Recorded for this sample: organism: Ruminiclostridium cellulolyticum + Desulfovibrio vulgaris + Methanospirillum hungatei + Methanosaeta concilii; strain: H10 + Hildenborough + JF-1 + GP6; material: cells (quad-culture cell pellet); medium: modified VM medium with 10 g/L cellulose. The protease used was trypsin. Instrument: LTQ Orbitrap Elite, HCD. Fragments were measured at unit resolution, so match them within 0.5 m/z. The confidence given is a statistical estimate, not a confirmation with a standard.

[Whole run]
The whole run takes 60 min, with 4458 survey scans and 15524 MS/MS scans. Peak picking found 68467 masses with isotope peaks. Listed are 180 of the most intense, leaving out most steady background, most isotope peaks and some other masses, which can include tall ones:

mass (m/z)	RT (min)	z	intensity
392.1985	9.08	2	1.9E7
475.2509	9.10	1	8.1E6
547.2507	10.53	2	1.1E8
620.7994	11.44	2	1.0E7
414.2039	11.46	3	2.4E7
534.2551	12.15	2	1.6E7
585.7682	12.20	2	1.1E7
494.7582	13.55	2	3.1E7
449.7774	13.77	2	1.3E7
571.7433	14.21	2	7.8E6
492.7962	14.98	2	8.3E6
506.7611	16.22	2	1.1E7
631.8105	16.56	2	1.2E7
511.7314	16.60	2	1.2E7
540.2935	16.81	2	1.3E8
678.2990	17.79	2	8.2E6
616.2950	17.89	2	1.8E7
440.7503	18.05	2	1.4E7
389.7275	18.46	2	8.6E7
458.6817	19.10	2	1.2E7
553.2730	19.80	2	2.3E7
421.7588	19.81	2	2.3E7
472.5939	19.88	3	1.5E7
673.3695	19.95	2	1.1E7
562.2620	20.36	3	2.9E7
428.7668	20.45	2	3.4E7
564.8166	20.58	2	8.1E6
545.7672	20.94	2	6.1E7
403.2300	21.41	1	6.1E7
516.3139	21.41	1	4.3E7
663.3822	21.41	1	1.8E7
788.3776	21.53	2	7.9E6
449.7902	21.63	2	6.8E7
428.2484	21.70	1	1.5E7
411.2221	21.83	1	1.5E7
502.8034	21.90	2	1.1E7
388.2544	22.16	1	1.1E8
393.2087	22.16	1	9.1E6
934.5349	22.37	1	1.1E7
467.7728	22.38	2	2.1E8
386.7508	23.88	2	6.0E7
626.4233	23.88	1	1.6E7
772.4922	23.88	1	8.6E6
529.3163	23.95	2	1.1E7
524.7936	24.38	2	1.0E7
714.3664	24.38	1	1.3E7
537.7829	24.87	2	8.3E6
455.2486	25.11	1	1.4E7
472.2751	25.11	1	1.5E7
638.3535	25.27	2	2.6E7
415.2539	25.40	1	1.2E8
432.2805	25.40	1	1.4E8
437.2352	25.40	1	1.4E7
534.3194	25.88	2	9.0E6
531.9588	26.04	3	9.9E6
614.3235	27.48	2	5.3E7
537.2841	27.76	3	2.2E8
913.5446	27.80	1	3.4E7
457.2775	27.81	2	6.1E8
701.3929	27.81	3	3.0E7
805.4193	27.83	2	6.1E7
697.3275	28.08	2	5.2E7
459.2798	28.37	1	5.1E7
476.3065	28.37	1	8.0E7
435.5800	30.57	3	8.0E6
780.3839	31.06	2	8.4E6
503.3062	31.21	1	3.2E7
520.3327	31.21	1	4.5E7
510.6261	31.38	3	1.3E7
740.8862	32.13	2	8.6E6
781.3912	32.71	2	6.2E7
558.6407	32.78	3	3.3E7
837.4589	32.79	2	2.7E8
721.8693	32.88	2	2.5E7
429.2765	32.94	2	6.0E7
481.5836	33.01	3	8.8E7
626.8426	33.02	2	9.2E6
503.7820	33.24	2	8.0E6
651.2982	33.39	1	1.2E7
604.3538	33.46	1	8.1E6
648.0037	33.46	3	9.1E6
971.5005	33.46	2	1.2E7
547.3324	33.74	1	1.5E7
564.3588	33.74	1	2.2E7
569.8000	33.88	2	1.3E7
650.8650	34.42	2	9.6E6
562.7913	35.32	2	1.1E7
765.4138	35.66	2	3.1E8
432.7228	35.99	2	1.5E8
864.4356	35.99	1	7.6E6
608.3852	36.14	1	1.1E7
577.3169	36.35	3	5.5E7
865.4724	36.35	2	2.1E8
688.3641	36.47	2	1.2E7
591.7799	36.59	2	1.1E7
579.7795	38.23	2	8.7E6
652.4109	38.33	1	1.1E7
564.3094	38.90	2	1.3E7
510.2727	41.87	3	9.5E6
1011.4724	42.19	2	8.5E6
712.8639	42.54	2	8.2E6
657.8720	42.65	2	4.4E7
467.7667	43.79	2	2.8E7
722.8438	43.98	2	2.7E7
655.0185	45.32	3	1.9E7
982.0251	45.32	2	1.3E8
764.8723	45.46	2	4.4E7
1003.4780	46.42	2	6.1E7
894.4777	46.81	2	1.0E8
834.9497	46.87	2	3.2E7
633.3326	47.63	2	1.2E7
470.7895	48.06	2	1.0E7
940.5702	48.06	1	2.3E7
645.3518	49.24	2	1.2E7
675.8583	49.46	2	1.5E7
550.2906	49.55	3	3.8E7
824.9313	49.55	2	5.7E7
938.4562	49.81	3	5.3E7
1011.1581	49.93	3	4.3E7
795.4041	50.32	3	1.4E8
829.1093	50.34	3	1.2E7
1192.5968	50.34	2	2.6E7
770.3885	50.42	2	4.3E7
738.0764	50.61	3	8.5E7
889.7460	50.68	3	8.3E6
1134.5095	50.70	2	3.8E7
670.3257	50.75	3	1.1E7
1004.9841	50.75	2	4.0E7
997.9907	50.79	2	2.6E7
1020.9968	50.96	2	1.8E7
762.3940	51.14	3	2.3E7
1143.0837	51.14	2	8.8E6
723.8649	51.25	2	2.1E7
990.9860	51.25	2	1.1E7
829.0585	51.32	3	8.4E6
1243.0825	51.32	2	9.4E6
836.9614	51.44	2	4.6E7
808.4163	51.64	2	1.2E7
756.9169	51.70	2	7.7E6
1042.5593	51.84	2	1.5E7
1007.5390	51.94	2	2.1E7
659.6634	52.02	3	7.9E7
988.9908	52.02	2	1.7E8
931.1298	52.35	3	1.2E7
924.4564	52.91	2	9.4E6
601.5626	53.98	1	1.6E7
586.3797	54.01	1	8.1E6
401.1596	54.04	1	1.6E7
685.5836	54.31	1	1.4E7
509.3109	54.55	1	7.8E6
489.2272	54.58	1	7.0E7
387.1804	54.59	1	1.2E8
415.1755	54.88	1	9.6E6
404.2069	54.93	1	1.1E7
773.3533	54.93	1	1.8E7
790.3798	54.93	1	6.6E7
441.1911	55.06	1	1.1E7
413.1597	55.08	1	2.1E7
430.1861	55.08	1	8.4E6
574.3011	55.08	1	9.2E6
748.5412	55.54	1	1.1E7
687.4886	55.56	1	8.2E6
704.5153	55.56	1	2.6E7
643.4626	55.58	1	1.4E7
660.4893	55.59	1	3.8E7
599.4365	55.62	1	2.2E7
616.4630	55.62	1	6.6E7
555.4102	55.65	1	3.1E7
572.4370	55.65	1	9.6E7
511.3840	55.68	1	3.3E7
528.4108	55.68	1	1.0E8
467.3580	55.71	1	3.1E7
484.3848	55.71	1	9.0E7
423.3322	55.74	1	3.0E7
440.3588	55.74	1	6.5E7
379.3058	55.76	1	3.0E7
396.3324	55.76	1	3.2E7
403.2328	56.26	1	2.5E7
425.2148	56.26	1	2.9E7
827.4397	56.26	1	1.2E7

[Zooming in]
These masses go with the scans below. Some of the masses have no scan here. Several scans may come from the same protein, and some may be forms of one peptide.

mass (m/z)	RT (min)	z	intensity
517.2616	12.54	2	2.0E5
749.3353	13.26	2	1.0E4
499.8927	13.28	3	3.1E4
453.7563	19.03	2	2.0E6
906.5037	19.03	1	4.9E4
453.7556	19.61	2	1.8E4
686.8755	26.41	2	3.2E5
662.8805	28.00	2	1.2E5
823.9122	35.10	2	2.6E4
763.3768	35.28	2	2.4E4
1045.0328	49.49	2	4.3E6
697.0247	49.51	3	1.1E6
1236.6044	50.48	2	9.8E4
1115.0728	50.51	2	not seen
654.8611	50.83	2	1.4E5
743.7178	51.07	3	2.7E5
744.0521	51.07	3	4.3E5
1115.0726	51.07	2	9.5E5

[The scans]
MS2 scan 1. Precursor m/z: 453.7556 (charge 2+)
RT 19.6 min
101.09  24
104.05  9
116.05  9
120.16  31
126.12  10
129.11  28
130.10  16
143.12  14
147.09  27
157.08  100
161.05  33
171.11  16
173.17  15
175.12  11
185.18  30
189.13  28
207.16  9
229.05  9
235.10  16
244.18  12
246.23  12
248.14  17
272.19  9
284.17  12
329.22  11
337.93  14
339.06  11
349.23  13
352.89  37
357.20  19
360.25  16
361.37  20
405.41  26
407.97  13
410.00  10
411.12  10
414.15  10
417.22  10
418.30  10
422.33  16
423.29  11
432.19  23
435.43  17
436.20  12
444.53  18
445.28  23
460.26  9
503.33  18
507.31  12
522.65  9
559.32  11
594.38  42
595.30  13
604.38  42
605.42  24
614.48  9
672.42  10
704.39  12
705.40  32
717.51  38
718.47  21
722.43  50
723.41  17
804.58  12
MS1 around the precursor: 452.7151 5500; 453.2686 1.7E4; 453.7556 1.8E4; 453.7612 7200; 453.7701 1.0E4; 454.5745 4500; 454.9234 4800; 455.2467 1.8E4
Peak labels: 147.09 = y1+ | 246.23 = y2+ | 360.25 = y3+ | 507.31 = y4+ | 594.38 = y5+ | 722.43 = y6+ | 185.18 = b2+ | 129.11 = y1-H2O+ | 157.08 = a2+ | 120.16 = F immonium | 595.30 = y5+ M+1 | 723.41 = y6+ M+1
First choice: ALQSFNVK, 99%

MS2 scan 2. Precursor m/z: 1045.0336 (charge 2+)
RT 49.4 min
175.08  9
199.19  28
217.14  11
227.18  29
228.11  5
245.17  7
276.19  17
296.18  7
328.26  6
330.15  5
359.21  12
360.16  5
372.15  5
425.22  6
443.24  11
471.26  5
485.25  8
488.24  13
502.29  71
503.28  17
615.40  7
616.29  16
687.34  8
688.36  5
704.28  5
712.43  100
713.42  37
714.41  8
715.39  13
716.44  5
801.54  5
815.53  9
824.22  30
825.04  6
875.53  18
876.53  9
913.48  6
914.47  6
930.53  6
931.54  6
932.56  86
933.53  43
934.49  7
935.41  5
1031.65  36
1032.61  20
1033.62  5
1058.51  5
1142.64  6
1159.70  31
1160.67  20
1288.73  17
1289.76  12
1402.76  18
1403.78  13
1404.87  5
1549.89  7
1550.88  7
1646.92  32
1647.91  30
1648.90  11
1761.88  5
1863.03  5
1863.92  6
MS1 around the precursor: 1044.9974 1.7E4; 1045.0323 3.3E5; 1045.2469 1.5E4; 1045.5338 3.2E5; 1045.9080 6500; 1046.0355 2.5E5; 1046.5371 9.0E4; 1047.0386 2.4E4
Peak labels: 175.08 = y1+ | 276.19 = y2+ | 502.29 = y4+ | 615.40 = y5+ | 712.43 = y6+ | 875.53 = y7+ | 932.56 = y8+ | 1031.65 = y9+ | 1159.70 = y10+ | 1288.73 = y11+ | 1402.76 = y12+ | 1549.89 = y13+ | 1646.92 = y14+ | 824.22 = y14++ | 1761.88 = y15+ | 1863.03 = y16+ | 227.18 = b2+ | 328.26 = b3+ | 443.24 = b4+ | 687.34 = b6+ | 801.54 = b7+ | 930.53 = b8+ | 1058.51 = b9+ | 485.25 = y4-NH3+ | 1142.64 = y10-NH3+ | 425.22 = b4-H2O+ | 913.48 = b8-NH3+ | 199.19 = a2+ | 503.28 = y4+ M+1 | 713.42 = y6+ M+1 | 876.53 = y7+ M+1 | 933.53 = y8+ M+1 | 1032.61 = y9+ M+1 | 1160.67 = y10+ M+1 | 1289.76 = y11+ M+1 | 1403.78 = y12+ M+1 | 1550.88 = y13+ M+1 | 1647.91 = y14+ M+1 | 1863.92 = y16+ M+1
First choice: ILTDPFNEQVGYPLPETR, 99%

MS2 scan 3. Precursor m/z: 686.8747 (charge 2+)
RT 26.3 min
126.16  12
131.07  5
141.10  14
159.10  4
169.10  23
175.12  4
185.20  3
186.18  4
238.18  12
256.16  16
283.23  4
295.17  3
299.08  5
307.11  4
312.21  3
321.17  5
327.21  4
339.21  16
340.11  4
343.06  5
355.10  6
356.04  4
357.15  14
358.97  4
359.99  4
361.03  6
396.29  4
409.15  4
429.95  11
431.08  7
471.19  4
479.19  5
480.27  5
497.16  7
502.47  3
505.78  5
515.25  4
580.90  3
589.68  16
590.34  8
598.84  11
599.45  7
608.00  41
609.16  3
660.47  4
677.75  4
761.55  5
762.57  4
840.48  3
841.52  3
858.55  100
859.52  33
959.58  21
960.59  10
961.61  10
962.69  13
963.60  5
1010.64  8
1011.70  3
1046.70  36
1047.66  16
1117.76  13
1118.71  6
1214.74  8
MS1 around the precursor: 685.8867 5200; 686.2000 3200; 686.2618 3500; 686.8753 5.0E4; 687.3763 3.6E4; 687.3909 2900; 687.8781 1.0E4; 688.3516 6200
Peak labels: 175.12 = y1+ | 502.47 = y4+ | 660.47 = y6+ | 761.55 = y7+ | 858.55 = y8+ | 429.95 = y8++ | 959.58 = y9+ | 1046.70 = y10+ | 1117.76 = y11+ | 1214.74 = y12+ | 608.00 = y12++ | 159.10 = b2+ | 256.16 = b3+ | 327.21 = b4+ | 515.25 = b6+ | 840.48 = y8-H2O+ | 841.52 = y8-NH3+ | 598.84 = y12-H2O++ | 141.10 = b2-H2O+ | 238.18 = b3-H2O+ | 396.29 = b5-H2O+ | 131.07 = a2+ | 859.52 = y8+ M+1 | 960.59 = y9+ M+1 | 1047.66 = y10+ M+1 | 1118.71 = y11+ M+1
First choice: GTPASTPTASLLTR, 99%

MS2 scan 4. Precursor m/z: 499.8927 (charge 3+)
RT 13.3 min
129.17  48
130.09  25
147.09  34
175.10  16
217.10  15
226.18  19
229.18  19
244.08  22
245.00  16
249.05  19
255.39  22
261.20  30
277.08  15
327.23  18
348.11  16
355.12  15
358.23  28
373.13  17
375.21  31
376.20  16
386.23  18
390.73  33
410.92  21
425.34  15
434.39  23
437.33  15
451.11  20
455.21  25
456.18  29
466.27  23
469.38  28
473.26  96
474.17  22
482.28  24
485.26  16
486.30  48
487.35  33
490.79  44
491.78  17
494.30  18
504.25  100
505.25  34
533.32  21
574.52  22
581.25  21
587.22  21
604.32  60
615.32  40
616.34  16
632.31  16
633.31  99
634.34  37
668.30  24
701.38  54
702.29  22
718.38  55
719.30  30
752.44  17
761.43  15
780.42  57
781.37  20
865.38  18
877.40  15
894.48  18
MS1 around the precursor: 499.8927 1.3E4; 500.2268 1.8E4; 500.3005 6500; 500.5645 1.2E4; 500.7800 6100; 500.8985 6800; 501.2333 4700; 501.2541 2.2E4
Peak labels: 147.09 = y1+ | 261.20 = y2+ | 375.21 = y3+ | 504.25 = y4+ | 633.31 = y5+ | 780.42 = y6+ | 390.73 = y6++ | 894.48 = y7+ | 473.26 = b4+ | 604.32 = b5+ | 718.38 = b6+ | 865.38 = b7+ | 129.17 = y1-H2O+ | 358.23 = y3-NH3+ | 877.40 = y7-NH3+ | 327.23 = b3-NH3+ | 455.21 = b4-H2O+ | 474.17 = b4+ M+1 | 505.25 = y4+ M+1 | 634.34 = y5+ M+1 | 719.30 = b6+ M+1 | 781.37 = y6+ M+1
First choice: KTNEMNFEENNK, 99%

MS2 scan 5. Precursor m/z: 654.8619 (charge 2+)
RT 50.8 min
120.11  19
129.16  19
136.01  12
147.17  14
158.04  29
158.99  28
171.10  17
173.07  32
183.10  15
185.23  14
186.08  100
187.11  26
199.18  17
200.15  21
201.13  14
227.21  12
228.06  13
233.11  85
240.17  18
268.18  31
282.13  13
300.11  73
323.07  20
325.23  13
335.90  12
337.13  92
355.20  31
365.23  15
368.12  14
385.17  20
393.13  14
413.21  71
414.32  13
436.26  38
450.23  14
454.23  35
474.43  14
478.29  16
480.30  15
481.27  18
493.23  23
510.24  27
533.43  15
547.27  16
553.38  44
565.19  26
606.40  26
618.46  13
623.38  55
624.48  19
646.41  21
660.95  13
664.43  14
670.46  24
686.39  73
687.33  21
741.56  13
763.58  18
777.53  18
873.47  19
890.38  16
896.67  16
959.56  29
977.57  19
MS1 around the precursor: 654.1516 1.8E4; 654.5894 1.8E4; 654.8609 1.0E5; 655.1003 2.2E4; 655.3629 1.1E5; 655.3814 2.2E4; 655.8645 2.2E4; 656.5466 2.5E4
Peak labels: 233.11 = y2+ | 686.39 = y7+ | 186.08 = b2+ | 300.11 = b3+ | 413.21 = b4+ | 510.24 = b5+ | 623.38 = b6+ | 777.53 = b8+ | 977.57 = b10+ | 282.13 = b3-H2O+ | 493.23 = b5-NH3+ | 606.40 = b6-NH3+ | 873.47 = b9-NH3+ | 959.56 = b10-H2O+ | 158.04 = a2+ | 385.17 = a4+ | 414.32 = b4+ M+1 | 624.48 = b6+ M+1 | 687.33 = y7+ M+1
First choice: NANLPLPGLSVVD, 99%

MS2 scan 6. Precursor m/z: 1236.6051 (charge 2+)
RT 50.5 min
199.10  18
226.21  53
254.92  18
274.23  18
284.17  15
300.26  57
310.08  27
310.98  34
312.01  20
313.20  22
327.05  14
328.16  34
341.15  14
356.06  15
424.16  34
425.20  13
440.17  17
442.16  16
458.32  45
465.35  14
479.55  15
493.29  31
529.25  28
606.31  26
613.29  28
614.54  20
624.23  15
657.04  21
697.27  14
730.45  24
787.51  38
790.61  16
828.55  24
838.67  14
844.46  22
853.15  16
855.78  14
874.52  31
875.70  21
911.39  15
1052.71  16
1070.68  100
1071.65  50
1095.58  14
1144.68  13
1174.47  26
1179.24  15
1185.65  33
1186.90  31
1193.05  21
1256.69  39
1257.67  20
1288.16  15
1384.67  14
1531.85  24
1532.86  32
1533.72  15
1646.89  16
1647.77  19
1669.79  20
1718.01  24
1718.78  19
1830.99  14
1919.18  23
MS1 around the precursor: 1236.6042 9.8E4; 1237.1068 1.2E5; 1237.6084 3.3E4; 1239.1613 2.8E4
Peak labels: none made
First choice: no peptide assigned

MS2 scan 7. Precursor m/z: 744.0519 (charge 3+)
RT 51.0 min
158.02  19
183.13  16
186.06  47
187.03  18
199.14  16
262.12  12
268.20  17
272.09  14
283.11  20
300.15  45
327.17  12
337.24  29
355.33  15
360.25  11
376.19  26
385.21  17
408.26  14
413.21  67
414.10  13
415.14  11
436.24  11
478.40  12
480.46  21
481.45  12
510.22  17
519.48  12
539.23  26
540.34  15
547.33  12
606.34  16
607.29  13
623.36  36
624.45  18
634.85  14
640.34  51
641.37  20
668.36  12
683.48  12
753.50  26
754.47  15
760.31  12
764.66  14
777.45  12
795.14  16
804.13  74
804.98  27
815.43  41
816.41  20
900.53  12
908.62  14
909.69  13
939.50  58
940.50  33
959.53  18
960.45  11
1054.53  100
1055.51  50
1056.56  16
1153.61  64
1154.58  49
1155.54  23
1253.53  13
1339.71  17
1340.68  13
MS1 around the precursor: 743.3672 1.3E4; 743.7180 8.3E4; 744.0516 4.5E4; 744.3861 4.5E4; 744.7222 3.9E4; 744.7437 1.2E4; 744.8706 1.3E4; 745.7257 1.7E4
Peak labels: 262.12 = y2+ | 376.19 = y3+ | 539.23 = y4+ | 640.34 = y5+ | 753.50 = y6+ | 939.50 = y8+ | 1054.53 = y9+ | 1153.61 = y10+ | 1339.71 = y12+ | 804.13 = y15++ | 186.06 = b2+ | 300.15 = b3+ | 413.21 = b4+ | 510.22 = b5+ | 623.36 = b6+ | 777.45 = b8+ | 283.11 = b3-NH3+ | 606.34 = b6-NH3+ | 959.53 = b10-H2O+ | 480.46 = b10-H2O++ | 158.02 = a2+ | 272.09 = a3+ | 385.21 = a4+ | 414.10 = b4+ M+1 | 624.45 = b6+ M+1 | 641.37 = y5+ M+1 | 754.47 = y6+ M+1 | 940.50 = y8+ M+1 | 960.45 = b10-H2O+ M+1 | 1055.51 = y9+ M+1 | 1154.58 = y10+ M+1 | 1340.68 = y12+ M+1
First choice: NANLPLPGLSVVDGELTYNDK picked at isotope +1, 99%

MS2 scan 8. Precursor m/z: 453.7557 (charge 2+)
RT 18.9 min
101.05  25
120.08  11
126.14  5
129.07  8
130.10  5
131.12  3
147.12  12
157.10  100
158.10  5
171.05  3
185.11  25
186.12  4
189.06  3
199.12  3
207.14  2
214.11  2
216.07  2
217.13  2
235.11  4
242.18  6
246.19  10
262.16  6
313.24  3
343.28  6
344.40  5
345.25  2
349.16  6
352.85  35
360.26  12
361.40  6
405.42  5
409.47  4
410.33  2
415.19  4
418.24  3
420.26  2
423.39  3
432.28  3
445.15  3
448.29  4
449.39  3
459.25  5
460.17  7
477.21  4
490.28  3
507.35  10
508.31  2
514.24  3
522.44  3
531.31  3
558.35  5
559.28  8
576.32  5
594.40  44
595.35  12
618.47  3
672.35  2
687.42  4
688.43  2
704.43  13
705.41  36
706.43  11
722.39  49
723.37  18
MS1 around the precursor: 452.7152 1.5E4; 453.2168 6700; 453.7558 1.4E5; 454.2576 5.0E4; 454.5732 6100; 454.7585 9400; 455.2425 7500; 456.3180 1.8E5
The same precursor as scan 1. Shared peaks include that scan's b2+, y1+, y2+, y3+, y4+, y5+ and y6+.
Peak labels: 147.12 = y1+ | 246.19 = y2+ | 360.26 = y3+ | 507.35 = y4+ | 594.40 = y5+ | 722.39 = y6+ | 185.11 = b2+ | 313.24 = b3+ | 129.07 = y1-H2O+ | 490.28 = y4-NH3+ | 576.32 = y5-H2O+ | 704.43 = y6-H2O+ | 705.41 = y6-NH3+ | 352.85 = y6-H2O++ | 157.10 = a2+ | 120.08 = F immonium | 508.31 = y4+ M+1 | 595.35 = y5+ M+1 | 706.43 = y6-NH3+ M+1 | 723.37 = y6+ M+1
First choice: ALQSFNVK, 99%

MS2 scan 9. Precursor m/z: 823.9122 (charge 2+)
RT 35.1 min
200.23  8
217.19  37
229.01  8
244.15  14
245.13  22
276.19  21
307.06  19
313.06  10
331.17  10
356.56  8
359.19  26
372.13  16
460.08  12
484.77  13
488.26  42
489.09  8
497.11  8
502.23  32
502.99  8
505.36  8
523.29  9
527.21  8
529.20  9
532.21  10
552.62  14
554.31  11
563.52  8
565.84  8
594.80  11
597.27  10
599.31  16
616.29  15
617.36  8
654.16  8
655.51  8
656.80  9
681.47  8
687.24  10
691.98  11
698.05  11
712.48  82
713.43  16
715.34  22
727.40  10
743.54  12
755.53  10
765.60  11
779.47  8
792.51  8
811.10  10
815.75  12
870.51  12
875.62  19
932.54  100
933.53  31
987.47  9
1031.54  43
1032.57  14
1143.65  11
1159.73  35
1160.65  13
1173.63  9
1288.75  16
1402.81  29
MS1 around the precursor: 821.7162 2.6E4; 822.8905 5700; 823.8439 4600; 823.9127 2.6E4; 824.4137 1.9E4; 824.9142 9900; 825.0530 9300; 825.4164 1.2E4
Compared with scan 2, this peptide measures about 442.24 Da lighter. Shared peaks include scan 2's y4+, y6+, y7+, y8+, y9+, y10+, y11+ and y12+. Moved by the same mass: that scan's b6+ to 245.13 (b2+ here), b7+ to 359.19 (b3+ here), b8+ to 488.26 (b4+ here), b9+ to 616.29 (b5+ here).
Peak labels: 276.19 = y2+ | 502.23 = y4+ | 712.48 = y6+ | 875.62 = y7+ | 932.54 = y8+ | 1031.54 = y9+ | 1159.73 = y10+ | 1288.75 = y11+ | 1402.81 = y12+ | 245.13 = b2+ | 359.19 = b3+ | 488.26 = b4+ | 616.29 = b5+ | 715.34 = b6+ | 599.31 = b5-NH3+ | 217.19 = a2+ | 331.17 = a3+ | 489.09 = b4+ M+1 | 617.36 = b5+ M+1 | 713.43 = y6+ M+1 | 933.53 = y8+ M+1 | 1160.65 = y10+ M+1
First choice: PFNEQVGYPLPETR, 99%

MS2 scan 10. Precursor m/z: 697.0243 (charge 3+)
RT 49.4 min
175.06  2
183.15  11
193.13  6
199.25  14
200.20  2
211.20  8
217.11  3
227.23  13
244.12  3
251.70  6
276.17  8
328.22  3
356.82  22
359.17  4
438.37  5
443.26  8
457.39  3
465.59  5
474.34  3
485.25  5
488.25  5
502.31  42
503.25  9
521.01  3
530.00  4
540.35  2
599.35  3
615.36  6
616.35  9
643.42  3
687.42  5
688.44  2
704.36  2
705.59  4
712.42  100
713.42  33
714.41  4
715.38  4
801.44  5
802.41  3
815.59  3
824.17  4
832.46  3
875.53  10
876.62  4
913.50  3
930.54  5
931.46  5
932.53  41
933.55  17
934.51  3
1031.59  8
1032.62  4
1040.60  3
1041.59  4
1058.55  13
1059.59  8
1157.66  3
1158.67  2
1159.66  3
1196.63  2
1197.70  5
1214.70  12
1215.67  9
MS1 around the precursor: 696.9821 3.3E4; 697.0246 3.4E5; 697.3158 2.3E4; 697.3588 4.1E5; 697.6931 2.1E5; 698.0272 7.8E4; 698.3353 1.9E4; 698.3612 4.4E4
The same neutral mass as scan 2, in a different charge state and at about the same time. The peaks in common include scan 2's y4+, y5+, y6+, y7+, y8+, y9+, y10+ and y14++.
Peak labels: 276.17 = y2+ | 502.31 = y4+ | 251.70 = y4++ | 615.36 = y5+ | 712.42 = y6+ | 356.82 = y6++ | 875.53 = y7+ | 438.37 = y7++ | 932.53 = y8+ | 1031.59 = y9+ | 1159.66 = y10+ | 824.17 = y14++ | 227.23 = b2+ | 328.22 = b3+ | 443.26 = b4+ | 540.35 = b5+ | 687.42 = b6+ | 801.44 = b7+ | 930.54 = b8+ | 1058.55 = b9+ | 530.00 = b9++ | 1157.66 = b10+ | 1214.70 = b11+ | 485.25 = y4-NH3+ | 913.50 = b8-NH3+ | 1040.60 = b9-H2O+ | 1196.63 = b11-H2O+ | 199.25 = a2+ | 503.25 = y4+ M+1 | 688.44 = b6+ M+1 | 713.42 = y6+ M+1 | 802.41 = b7+ M+1 | 876.62 = y7+ M+1 | 933.55 = y8+ M+1 | 1032.62 = y9+ M+1 | 1059.59 = b9+ M+1 | 1158.67 = b10+ M+1 | 1215.67 = b11+ M+1
First choice: ILTDPFNEQVGYPLPETR, 99%

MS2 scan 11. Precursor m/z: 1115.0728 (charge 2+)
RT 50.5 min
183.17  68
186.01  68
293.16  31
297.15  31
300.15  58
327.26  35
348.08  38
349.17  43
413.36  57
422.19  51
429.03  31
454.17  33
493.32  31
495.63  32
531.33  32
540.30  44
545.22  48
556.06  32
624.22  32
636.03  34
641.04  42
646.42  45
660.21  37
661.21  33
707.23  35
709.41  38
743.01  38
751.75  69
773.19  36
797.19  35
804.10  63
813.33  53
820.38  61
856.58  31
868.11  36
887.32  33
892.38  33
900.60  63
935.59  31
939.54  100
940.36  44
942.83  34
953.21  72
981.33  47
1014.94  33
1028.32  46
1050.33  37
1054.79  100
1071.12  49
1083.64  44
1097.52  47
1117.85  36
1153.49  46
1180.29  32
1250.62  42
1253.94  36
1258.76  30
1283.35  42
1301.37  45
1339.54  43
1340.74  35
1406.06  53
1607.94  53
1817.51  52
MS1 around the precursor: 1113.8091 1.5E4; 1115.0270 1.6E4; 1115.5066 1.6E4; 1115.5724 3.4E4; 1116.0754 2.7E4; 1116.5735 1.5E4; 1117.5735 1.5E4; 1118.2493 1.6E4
Compared with scan 5, this peptide measures about 920.42 Da heavier. Recurring here: that scan's b2+, b3+ and b4+. Moved by the same mass: scan 5's y2+ to 1153.49 (y10+ here).
Peak labels: 939.54 = y8+ | 1153.49 = y10+ | 1339.54 = y12+ | 804.10 = y15++ | 186.01 = b2+ | 300.15 = b3+ | 413.36 = b4+ | 493.32 = b5-NH3+ | 940.36 = y8+ M+1 | 1340.74 = y12+ M+1
First choice: NANLPLPGLSVVDGELTYNDK, 90%

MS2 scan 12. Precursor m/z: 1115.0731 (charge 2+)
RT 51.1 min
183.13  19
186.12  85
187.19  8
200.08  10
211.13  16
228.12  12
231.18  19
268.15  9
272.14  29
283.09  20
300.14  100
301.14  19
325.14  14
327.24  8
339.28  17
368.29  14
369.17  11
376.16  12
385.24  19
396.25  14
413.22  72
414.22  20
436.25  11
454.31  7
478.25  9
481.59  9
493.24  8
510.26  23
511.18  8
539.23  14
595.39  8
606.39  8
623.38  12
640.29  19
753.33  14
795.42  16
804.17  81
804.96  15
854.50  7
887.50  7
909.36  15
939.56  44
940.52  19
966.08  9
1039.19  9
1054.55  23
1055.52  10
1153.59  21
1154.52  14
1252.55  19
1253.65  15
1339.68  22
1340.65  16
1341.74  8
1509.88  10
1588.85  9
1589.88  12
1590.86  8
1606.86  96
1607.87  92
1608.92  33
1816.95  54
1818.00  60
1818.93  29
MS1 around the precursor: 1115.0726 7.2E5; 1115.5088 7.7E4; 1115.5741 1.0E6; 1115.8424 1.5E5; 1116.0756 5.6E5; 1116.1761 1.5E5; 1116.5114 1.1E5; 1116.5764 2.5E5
The same precursor as scan 11. The peaks in common include that scan's b2+, b3+, b4+, y8+, y10+, y12+ and y15++.
Peak labels: 376.16 = y3+ | 539.23 = y4+ | 640.29 = y5+ | 753.33 = y6+ | 939.56 = y8+ | 1054.55 = y9+ | 1153.59 = y10+ | 1252.55 = y11+ | 1339.68 = y12+ | 1509.88 = y14+ | 1606.86 = y15+ | 804.17 = y15++ | 1816.95 = y17+ | 186.12 = b2+ | 300.14 = b3+ | 413.22 = b4+ | 510.26 = b5+ | 623.38 = b6+ | 1589.88 = b16+ | 1588.85 = y15-H2O+ | 283.09 = b3-NH3+ | 396.25 = b4-NH3+ | 493.24 = b5-NH3+ | 606.39 = b6-NH3+ | 272.14 = a3+ | 385.24 = a4+ | 595.39 = a6+ | 414.22 = b4+ M+1 | 511.18 = b5+ M+1 | 940.52 = y8+ M+1 | 1055.52 = y9+ M+1 | 1154.52 = y10+ M+1 | 1253.65 = y11+ M+1 | 1340.65 = y12+ M+1 | 1590.86 = b16+ M+1 | 1607.87 = y15+ M+1 | 1818.00 = y17+ M+1
First choice: NANLPLPGLSVVDGELTYNDK, 99%

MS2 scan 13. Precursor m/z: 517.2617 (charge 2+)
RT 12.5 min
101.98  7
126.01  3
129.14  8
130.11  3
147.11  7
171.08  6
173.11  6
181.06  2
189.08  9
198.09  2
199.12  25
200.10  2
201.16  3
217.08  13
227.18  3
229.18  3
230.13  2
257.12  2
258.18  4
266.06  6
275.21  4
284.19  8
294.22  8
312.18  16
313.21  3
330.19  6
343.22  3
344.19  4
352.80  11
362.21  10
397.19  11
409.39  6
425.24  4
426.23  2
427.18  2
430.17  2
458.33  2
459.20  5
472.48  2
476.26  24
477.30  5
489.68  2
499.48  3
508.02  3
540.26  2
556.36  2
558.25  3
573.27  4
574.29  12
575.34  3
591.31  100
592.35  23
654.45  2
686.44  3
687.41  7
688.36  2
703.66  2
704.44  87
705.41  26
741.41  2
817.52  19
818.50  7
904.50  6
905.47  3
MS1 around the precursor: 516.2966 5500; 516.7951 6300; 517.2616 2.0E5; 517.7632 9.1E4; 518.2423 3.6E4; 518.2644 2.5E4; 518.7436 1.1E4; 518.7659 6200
Peak labels: 147.11 = y1+ | 275.21 = y2+ | 362.21 = y3+ | 476.26 = y4+ | 591.31 = y5+ | 704.44 = y6+ | 352.80 = y6++ | 817.52 = y7+ | 409.39 = y7++ | 904.50 = y8+ | 217.08 = b2+ | 330.19 = b3+ | 558.25 = b5+ | 129.14 = y1-H2O+ | 258.18 = y2-NH3+ | 344.19 = y3-H2O+ | 459.20 = y4-NH3+ | 573.27 = y5-H2O+ | 574.29 = y5-NH3+ | 686.44 = y6-H2O+ | 687.41 = y6-NH3+ | 199.12 = b2-H2O+ | 312.18 = b3-H2O+ | 425.24 = b4-H2O+ | 540.26 = b5-H2O+ | 741.41 = b7-H2O+ | 101.98 = a1+ | 189.08 = a2+ | 477.30 = y4+ M+1 | 575.34 = y5-NH3+ M+1 | 592.35 = y5+ M+1 | 688.36 = y6-NH3+ M+1 | 705.41 = y6+ M+1 | 818.50 = y7+ M+1 | 905.47 = y8+ M+1
First choice: ESIIDNSQK, 99%

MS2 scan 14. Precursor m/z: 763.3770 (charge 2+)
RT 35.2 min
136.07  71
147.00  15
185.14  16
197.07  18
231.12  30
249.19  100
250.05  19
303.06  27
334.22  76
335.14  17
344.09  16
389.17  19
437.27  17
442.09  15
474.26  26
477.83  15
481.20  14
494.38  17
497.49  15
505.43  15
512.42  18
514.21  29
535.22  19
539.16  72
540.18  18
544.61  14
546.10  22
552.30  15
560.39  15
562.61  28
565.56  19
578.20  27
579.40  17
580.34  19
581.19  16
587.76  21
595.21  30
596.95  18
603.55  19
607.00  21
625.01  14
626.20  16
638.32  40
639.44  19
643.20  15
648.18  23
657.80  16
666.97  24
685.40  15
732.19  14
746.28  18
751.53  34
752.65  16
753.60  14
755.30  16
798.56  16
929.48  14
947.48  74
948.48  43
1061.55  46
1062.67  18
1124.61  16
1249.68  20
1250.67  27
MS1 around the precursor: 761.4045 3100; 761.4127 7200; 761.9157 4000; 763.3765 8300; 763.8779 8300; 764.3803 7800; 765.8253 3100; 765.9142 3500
Peak labels: 231.12 = y2+ | 539.16 = y6+ | 638.32 = y7+ | 751.53 = y8+ | 947.48 = y10+ | 474.26 = y10++ | 1061.55 = y11+ | 596.95 = y12++ | 1249.68 = y13+ | 334.22 = b3+ | 1124.61 = b10+ | 929.48 = y10-H2O+ | 249.19 = a2+ | 437.27 = a4+ | 540.18 = y6+ M+1 | 639.44 = y7+ M+1 | 752.65 = y8+ M+1 | 948.48 = y10+ M+1 | 1062.67 = y11+ M+1
First choice: YIGMNPVLVHGGGPD, 99%

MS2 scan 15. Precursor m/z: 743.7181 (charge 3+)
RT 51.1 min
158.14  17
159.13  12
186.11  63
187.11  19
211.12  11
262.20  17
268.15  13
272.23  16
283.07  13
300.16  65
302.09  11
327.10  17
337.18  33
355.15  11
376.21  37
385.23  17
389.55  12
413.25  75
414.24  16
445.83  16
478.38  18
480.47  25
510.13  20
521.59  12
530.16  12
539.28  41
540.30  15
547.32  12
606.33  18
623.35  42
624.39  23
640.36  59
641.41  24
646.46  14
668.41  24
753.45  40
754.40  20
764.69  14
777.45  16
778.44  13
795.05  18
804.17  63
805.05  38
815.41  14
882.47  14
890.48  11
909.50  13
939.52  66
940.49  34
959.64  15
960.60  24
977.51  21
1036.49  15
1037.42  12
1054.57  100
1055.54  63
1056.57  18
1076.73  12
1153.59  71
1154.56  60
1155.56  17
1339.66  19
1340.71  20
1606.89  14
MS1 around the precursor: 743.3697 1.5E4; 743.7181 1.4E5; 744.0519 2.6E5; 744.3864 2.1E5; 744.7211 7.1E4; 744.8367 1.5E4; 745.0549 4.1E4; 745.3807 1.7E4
Same neutral mass as scan 12, in a different charge state and at about the same time. The peaks in common include that scan's y5+, y6+, y8+, y9+, y10+, y12+, y15+ and y15++.
Peak labels: 262.20 = y2+ | 376.21 = y3+ | 539.28 = y4+ | 640.36 = y5+ | 753.45 = y6+ | 882.47 = y7+ | 939.52 = y8+ | 1054.57 = y9+ | 1153.59 = y10+ | 1339.66 = y12+ | 1606.89 = y15+ | 804.17 = y15++ | 186.11 = b2+ | 300.16 = b3+ | 413.25 = b4+ | 623.35 = b6+ | 777.45 = b8+ | 890.48 = b9+ | 445.83 = b9++ | 977.51 = b10+ | 1076.73 = b11+ | 1036.49 = y9-H2O+ | 795.05 = y15-H2O++ | 283.07 = b3-NH3+ | 606.33 = b6-NH3+ | 480.47 = b10-H2O++ | 158.14 = a2+ | 272.23 = a3+ | 385.23 = a4+ | 414.24 = b4+ M+1 | 540.30 = y4+ M+1 | 641.41 = y5+ M+1 | 754.40 = y6+ M+1 | 940.49 = y8+ M+1 | 1037.42 = y9-H2O+ M+1 | 1055.54 = y9+ M+1 | 1154.56 = y10+ M+1 | 1340.71 = y12+ M+1
First choice: NANLPLPGLSVVDGELTYNDK, 99%

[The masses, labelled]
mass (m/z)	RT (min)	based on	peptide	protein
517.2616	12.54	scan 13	ESIIDNSQK	SMC domain protein (B8I143)
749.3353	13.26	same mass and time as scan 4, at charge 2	KTNEMNFEENNK	grpE
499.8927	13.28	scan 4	KTNEMNFEENNK	grpE
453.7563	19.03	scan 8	ALQSFNVK	argB
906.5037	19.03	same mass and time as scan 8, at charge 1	ALQSFNVK	argB
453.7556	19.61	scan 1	ALQSFNVK	argB
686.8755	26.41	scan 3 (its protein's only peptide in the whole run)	GTPASTPTASLLTR	Glycine-rich domain-containing protein (B8I8H1) (rests on one peptide)
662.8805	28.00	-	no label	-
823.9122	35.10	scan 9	PFNEQVGYPLPETR	Zn-dependent hydrolase of the beta-lactamase fold protein (B8HZV2)
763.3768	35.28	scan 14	YIGMNPVLVHGGGPD	argB
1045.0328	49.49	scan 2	ILTDPFNEQVGYPLPETR	Zn-dependent hydrolase of the beta-lactamase fold protein (B8HZV2)
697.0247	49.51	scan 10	ILTDPFNEQVGYPLPETR	Zn-dependent hydrolase of the beta-lactamase fold protein (B8HZV2)
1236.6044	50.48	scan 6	no label	-
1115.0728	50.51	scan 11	NANLPLPGLSVVDGELTYNDK	SMC domain protein (B8I143)
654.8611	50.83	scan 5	NANLPLPGLSVVD	SMC domain protein (B8I143)
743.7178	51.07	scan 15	NANLPLPGLSVVDGELTYNDK	SMC domain protein (B8I143)
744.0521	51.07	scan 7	NANLPLPGLSVVDGELTYNDK picked at isotope +1	SMC domain protein (B8I143)
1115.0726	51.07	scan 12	NANLPLPGLSVVDGELTYNDK	SMC domain protein (B8I143)

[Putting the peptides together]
- Scans 1, 8 and 14: 2 peptides of Acetylglutamate kinase (argB, B8I8A5). These scans cover residues 55-69 and 73-80 of its 303 residues.
- Scans 2, 9 and 10: 2 peptides of Zn-dependent hydrolase of the beta-lactamase fold protein (Ccel_1093, B8HZV2). These scans cover residues 21-38 of its 211 residues.
- Scans 5, 7, 11, 12, 13 and 15: 3 peptides of SMC domain protein (Ccel_3310, B8I143). These scans cover residues 317-337 and 419-427 of its 433 residues.